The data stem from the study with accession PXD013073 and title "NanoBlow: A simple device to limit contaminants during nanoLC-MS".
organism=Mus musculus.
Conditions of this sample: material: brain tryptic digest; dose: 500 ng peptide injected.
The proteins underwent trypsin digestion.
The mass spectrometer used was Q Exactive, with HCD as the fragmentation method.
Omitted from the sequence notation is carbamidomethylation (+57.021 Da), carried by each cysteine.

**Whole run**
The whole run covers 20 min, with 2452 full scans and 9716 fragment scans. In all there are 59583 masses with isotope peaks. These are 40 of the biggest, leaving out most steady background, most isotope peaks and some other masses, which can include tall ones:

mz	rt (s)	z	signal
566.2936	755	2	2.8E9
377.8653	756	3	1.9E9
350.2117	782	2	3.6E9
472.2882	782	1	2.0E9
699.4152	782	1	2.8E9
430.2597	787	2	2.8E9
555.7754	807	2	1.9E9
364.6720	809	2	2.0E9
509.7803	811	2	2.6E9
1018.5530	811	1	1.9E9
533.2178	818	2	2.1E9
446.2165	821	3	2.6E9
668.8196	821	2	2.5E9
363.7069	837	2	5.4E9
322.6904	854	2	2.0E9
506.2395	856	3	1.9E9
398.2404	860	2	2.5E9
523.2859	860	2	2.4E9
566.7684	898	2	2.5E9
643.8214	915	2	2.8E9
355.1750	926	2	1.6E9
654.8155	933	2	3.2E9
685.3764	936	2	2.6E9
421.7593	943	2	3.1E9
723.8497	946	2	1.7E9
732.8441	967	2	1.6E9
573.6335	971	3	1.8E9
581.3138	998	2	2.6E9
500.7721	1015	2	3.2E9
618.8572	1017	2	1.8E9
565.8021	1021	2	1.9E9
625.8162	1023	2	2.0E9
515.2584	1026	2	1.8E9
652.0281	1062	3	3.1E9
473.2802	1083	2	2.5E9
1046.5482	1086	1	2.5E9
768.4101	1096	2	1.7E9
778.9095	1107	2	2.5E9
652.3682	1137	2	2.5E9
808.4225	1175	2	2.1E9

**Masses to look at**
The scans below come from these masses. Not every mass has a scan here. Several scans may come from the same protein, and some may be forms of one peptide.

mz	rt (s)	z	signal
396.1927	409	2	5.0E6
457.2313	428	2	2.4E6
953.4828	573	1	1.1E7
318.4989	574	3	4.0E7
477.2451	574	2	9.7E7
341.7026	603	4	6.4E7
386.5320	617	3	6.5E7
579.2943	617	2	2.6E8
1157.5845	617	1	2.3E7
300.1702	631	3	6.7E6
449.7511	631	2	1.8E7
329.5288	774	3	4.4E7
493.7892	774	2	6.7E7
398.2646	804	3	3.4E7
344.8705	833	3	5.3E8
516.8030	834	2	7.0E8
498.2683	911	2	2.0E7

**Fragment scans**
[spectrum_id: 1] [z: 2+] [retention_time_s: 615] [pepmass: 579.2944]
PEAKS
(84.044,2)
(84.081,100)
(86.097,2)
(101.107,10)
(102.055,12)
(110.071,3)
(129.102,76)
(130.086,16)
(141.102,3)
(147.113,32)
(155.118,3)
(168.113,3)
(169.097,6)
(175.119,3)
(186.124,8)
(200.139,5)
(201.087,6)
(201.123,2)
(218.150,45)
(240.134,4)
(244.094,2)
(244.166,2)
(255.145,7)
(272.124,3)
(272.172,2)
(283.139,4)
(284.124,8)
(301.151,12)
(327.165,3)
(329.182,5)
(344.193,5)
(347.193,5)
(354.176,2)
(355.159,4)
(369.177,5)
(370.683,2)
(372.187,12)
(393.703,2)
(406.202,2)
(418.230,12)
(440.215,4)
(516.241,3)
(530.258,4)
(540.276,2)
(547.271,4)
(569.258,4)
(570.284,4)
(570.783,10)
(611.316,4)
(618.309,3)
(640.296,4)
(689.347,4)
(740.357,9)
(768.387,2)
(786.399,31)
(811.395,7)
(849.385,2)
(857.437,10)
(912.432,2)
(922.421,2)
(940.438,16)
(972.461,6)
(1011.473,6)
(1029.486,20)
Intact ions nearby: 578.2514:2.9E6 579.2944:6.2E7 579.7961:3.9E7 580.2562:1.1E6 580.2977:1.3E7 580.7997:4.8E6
Candidate: KGDAPAAEAEAK
Match confidence: 0.99
Explained peaks: {"Imm-E-18": 84.04, "Imm-K-17": 84.08, "a1": 101.11, "Imm-E": 102.06, "y1-18": 129.10, "y1-17": 130.09, "y1": 147.11, "b2-18": 168.11, "b2-17": 169.10, "b2": 186.12, "y2-18": 200.14, "internal AE": 201.09, "y2-17": 201.12, "y2": 218.15, "internal APA": 240.13, "internal GDA": 244.09, "internal AAE": 272.12, "b3-18": 283.14, "b3-17": 284.12, "b3": 301.15, "y3-18": 329.18, "a4": 344.19, "y3": 347.19, "b4-18": 354.18, "b4-17": 355.16, "internal PAAE": 369.18, "b8(2+)": 370.68, "b4": 372.19, "y8(2+)": 393.70, "b9(2+)": 406.20, "y4": 418.23, "internal PAAEA": 440.22, "b6": 540.28, "y5": 547.27, "internal PAAEAE": 569.26, "prec-18(2+)": 570.28, "prec-17(2+)": 570.78, "b7": 611.32, "y6": 618.31, "y7": 689.35, "b8": 740.36, "y8-18": 768.39, "y8": 786.40, "b9": 811.40, "y9": 857.44, "b10-18": 922.42, "b10": 940.44, "y10": 972.46, "b11": 1011.47, "y11": 1029.49}

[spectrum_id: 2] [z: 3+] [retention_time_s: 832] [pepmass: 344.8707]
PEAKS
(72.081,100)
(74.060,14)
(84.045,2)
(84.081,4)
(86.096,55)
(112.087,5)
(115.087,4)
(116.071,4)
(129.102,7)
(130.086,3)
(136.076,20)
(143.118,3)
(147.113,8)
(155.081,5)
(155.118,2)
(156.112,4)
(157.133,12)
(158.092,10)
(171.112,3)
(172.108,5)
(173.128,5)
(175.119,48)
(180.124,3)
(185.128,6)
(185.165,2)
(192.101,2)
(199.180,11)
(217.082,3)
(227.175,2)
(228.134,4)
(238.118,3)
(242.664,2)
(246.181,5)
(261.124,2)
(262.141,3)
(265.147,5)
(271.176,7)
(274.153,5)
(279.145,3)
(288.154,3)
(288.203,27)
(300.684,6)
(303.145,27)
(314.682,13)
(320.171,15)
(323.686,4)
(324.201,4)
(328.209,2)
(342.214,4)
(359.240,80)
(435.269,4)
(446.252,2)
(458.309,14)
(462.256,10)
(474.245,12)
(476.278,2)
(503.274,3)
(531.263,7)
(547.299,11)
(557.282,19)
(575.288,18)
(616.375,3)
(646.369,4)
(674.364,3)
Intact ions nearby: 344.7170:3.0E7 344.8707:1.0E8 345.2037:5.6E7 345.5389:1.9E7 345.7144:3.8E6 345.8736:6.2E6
Candidate: YRPGTVALR
Match confidence: 0.99
Explained peaks: {"Imm-V": 72.08, "Imm-T": 74.06, "Imm-L/I": 86.10, "Imm-R-17": 112.09, "Imm-Y": 136.08, "internal VA-28": 143.12, "internal PG": 155.08, "internal AL-28": 157.13, "y1-17": 158.09, "internal VA": 171.11, "y1": 175.12, "y3(2+)": 180.12, "internal AL": 185.13, "y2-17": 271.18, "b5-18(2+)": 279.15, "y2": 288.20, "b2-17": 303.15, "b2": 320.17, "y3-17": 342.21, "y3": 359.24, "y8(2+)": 435.27, "a4": 446.25, "y4": 458.31, "b4": 474.25, "a5": 547.30, "b5-18": 557.28, "b5": 575.29, "y6": 616.38, "a6": 646.37, "b6": 674.36}

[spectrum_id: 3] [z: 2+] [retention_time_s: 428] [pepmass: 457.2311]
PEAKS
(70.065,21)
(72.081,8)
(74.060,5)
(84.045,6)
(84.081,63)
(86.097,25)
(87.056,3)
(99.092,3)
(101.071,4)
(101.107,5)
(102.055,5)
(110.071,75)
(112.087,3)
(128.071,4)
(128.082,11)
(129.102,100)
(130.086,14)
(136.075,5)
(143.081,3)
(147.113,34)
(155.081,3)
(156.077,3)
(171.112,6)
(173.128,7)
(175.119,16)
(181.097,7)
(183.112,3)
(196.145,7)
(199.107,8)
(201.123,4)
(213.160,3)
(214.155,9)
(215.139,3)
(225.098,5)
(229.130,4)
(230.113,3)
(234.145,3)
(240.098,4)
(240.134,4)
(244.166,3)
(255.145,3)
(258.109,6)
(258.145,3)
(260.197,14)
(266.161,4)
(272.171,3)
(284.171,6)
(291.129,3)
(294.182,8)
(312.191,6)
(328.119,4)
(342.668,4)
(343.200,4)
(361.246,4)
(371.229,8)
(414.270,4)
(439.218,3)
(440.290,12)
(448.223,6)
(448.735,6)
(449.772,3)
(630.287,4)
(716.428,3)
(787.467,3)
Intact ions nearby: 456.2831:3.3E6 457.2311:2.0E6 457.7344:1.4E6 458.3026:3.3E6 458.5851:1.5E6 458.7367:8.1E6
Candidate: HSEIYHK
Match confidence: 0.80
Close rivals: another sequence or form, probability 0.20
Explained peaks: {"Imm-E-18": 84.05, "Imm-K-17": 84.08, "Imm-L/I": 86.10, "Imm-K": 101.11, "Imm-E": 102.06, "Imm-H": 110.07, "y1-18": 129.10, "y1-17": 130.09, "Imm-Y": 136.08, "y1": 147.11, "b2": 225.10, "y2-18": 266.16, "y2": 284.17, "prec-18(2+)": 448.22, "b5": 630.29}

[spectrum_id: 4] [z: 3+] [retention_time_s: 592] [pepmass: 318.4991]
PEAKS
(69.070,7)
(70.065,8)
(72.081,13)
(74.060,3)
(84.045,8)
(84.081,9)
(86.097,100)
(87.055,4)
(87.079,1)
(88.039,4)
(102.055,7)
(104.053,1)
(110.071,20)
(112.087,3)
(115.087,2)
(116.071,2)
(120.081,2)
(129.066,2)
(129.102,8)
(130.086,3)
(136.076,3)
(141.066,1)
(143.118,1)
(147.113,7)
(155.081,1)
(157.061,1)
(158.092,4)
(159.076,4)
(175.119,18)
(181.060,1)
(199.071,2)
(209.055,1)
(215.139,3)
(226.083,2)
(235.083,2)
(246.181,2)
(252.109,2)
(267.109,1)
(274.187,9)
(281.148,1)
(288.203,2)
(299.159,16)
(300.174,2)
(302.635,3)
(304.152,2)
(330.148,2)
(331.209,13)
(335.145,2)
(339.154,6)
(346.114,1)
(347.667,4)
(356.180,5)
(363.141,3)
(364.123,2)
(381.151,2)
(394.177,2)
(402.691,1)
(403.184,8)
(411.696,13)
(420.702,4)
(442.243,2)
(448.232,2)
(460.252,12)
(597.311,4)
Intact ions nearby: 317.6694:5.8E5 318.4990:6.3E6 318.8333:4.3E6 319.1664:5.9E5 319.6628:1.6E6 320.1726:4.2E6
Candidate: IENHEGVR
Match confidence: 0.99
Explained peaks: {"Imm-V": 72.08, "Imm-E-18": 84.05, "Imm-L/I": 86.10, "Imm-N": 87.06, "Imm-E": 102.06, "Imm-H": 110.07, "Imm-R-17": 112.09, "y1-17": 158.09, "y1": 175.12, "a2": 215.14, "internal NH": 252.11, "internal HE": 267.11, "y2": 274.19, "y5(2+)": 299.16, "y3": 331.21, "y6-17(2+)": 347.67, "y6(2+)": 356.18, "internal ENH-18": 363.14, "internal ENH": 381.15, "y7-18(2+)": 411.70, "y7(2+)": 420.70, "y4-18": 442.24, "y4": 460.25, "y5": 597.31}

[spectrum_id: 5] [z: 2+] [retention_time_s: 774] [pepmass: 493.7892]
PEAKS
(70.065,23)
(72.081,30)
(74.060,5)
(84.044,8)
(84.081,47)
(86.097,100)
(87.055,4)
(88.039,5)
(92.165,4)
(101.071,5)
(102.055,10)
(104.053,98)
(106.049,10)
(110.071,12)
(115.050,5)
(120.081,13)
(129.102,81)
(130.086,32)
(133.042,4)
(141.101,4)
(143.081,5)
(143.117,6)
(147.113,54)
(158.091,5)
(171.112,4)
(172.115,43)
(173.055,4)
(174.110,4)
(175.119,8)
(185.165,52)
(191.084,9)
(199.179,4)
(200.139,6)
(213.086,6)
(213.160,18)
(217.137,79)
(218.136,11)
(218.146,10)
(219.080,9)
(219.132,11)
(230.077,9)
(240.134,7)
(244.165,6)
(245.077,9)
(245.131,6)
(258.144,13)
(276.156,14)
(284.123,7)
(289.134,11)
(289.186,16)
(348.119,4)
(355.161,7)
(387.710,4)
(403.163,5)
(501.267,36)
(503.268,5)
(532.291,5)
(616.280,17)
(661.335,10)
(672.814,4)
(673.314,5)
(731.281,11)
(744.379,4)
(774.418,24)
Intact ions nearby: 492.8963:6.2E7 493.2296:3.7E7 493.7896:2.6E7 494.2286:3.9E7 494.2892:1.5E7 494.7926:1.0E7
Candidate: VIIECKPK
Match confidence: 0.98
Explained peaks: {"Imm-P": 70.07, "Imm-V": 72.08, "Imm-E-18": 84.04, "Imm-K-17": 84.08, "Imm-L/I": 86.10, "Imm-E": 102.06, "y1-18": 129.10, "y1-17": 130.09, "Imm-C(cam)": 133.04, "y1": 147.11, "a2": 185.17, "b2": 213.16, "y2": 244.17, "y6(2+)": 387.71, "internal IEC": 403.16, "y4": 532.29, "y5": 661.34, "y6": 774.42}

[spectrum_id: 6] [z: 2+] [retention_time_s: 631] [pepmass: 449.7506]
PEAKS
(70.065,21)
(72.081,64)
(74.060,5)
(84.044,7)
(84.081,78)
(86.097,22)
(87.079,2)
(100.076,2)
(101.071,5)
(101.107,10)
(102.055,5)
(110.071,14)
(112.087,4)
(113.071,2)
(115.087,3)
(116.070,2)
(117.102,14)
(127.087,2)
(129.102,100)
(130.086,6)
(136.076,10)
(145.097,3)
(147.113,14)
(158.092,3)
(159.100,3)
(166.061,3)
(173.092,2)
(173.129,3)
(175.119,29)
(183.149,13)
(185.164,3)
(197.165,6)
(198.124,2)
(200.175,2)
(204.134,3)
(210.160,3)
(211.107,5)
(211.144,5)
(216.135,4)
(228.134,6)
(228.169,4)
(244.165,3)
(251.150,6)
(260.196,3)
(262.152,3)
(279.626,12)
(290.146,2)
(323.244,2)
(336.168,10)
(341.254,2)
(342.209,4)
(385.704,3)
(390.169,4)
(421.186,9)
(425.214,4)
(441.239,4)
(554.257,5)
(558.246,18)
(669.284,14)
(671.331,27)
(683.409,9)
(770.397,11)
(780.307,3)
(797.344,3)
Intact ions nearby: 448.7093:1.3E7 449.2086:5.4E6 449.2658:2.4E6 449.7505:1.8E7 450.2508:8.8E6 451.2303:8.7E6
Candidate: KVLHMDR
Match confidence: 0.99
Explained peaks: {"Imm-V": 72.08, "Imm-K-17": 84.08, "Imm-L/I": 86.10, "a1": 101.11, "Imm-H": 110.07, "Imm-R-17": 112.09, "y1-17": 158.09, "y1": 175.12, "a2": 200.18, "b2-18": 210.16, "b2-17": 211.14, "b2": 228.17, "y4(2+)": 279.63, "y2": 290.15, "b3-18": 323.24, "y5(2+)": 336.17, "b3": 341.25, "y6(2+)": 385.70, "y3": 421.19, "prec-17(2+)": 441.24, "y4": 558.25, "y5": 671.33, "y6": 770.40}

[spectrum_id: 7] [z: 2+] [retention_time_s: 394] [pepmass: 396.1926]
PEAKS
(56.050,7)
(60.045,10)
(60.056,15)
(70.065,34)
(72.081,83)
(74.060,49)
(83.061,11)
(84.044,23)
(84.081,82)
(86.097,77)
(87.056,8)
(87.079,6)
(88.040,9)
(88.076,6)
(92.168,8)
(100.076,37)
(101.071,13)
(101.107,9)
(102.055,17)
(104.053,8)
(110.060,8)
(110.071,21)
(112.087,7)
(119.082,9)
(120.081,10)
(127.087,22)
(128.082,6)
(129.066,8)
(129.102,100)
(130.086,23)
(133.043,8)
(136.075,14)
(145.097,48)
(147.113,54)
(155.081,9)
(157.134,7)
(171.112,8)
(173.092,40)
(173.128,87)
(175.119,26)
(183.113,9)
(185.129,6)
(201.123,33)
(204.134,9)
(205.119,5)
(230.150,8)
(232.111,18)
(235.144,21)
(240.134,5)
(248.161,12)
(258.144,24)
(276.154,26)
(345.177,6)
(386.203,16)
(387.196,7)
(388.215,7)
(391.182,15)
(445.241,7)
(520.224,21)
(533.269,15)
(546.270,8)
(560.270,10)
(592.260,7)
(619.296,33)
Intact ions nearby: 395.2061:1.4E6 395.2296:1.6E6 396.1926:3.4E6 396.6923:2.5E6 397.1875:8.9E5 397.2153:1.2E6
Candidate: ATVEDEK
Match confidence: 0.99
Explained peaks: {"Imm-V": 72.08, "Imm-T": 74.06, "Imm-E-18": 84.04, "Imm-K-17": 84.08, "Imm-D": 88.04, "Imm-K": 101.11, "Imm-E": 102.06, "y1-18": 129.10, "y1-17": 130.09, "a2": 145.10, "y1": 147.11, "b2-18": 155.08, "b2": 173.09, "y2-18": 258.14, "y2": 276.15, "y3": 391.18, "y4": 520.22, "y5": 619.30}

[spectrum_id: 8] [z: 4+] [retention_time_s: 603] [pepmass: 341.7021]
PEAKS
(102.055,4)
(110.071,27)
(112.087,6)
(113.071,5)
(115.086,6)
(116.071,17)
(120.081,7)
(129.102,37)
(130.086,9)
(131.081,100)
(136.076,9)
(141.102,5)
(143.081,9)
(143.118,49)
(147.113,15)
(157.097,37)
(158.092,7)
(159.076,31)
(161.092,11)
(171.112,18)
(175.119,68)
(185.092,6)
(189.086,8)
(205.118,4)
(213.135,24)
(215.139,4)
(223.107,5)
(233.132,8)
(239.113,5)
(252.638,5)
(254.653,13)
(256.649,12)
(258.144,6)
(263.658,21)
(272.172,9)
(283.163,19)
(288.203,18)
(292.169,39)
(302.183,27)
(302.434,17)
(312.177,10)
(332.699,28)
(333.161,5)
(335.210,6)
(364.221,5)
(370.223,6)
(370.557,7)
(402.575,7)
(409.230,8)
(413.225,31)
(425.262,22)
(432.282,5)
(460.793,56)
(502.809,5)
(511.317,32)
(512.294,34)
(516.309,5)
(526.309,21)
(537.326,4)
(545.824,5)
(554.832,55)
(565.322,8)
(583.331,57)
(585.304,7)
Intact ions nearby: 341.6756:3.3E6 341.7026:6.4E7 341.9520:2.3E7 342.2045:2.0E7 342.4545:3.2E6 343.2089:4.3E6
Candidate: SAPSTGGVK[Trimethyl]KPHR
Match confidence: 0.80
Close rivals: SAPSTGGVKK[Trimethyl]PHR, probability 0.05; another sequence or form, probability 0.15
Localization is not certain.
Explained peaks, taking the likeliest candidate: {"Imm-H": 110.07, "Imm-R-17": 112.09, "a2": 131.08, "y1-17": 158.09, "b2": 159.08, "y1": 175.12, "y3(2+)": 205.12, "y11(4+)": 302.18, "y11(4+) isotope": 302.43, "y2": 312.18, "y10(3+)": 370.22, "y10(3+) isotope": 370.56, "y11(3+)": 402.58, "y3": 409.23, "y7(2+)": 432.28, "y8(2+)": 460.79, "y9(2+)": 511.32, "y4": 537.33, "y10-18(2+)": 545.82, "y10(2+)": 554.83}

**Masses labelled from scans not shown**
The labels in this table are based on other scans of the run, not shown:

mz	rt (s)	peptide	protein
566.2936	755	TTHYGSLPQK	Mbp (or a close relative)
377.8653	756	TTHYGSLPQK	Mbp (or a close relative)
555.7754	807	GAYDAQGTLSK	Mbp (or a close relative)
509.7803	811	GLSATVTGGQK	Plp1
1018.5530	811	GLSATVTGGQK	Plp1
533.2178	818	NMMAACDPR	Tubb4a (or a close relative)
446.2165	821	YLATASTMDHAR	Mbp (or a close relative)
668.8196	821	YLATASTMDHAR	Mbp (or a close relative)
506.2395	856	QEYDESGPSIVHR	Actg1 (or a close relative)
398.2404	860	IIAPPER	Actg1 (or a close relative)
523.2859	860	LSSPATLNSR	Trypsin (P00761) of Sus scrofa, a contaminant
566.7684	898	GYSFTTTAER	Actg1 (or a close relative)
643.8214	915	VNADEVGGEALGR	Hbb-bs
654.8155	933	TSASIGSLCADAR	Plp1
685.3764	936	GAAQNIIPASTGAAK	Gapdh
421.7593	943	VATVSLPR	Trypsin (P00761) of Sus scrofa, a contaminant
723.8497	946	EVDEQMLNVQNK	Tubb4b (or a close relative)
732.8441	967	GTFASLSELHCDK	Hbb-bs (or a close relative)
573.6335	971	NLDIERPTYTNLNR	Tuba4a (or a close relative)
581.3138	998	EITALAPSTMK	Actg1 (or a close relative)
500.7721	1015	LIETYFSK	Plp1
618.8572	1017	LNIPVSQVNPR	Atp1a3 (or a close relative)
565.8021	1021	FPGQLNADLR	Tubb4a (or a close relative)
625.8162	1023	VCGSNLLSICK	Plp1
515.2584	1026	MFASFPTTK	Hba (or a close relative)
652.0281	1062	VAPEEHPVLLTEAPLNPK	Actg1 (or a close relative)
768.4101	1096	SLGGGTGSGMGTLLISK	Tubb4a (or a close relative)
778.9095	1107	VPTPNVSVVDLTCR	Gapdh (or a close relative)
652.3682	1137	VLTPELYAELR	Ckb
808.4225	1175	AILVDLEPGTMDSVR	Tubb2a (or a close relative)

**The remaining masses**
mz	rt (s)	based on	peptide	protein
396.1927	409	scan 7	ATVEDEK	Hspa8
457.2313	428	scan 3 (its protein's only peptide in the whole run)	HSEIYHK (uncertain)	Enpp6, if the peptide is right (rests on one peptide)
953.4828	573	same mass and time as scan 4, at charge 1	IENHEGVR	Pkm
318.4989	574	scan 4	IENHEGVR	Pkm
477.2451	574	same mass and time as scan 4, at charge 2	IENHEGVR	Pkm
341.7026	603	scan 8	SAPSTGGVK[Trimethyl]KPHR (site uncertain)	H3-3a (or a close relative)
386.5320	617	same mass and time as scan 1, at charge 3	KGDAPAAEAEAK	Gap43
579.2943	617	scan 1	KGDAPAAEAEAK	Gap43
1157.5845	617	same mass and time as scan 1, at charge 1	KGDAPAAEAEAK	Gap43
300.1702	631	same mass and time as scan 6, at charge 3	KVLHMDR	Gdi1
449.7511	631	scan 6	KVLHMDR	Gdi1
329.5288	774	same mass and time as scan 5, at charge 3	VIIECKPK	Cntn1
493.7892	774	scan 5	VIIECKPK	Cntn1
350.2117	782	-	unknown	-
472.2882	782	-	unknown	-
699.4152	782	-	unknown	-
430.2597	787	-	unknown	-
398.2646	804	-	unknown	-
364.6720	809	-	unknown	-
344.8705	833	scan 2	YRPGTVALR	H3-3a (or a close relative)
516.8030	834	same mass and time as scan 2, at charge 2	YRPGTVALR	H3-3a (or a close relative)
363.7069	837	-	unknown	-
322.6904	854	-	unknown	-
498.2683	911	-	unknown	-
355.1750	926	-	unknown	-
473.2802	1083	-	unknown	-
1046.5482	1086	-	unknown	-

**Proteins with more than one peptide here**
- Scans 2 and 8: 2 peptides of Histone H3.3 (H3-3a, P84244). These scans cover residues 29-50 of its 136 residues. Each could also come from a close relative.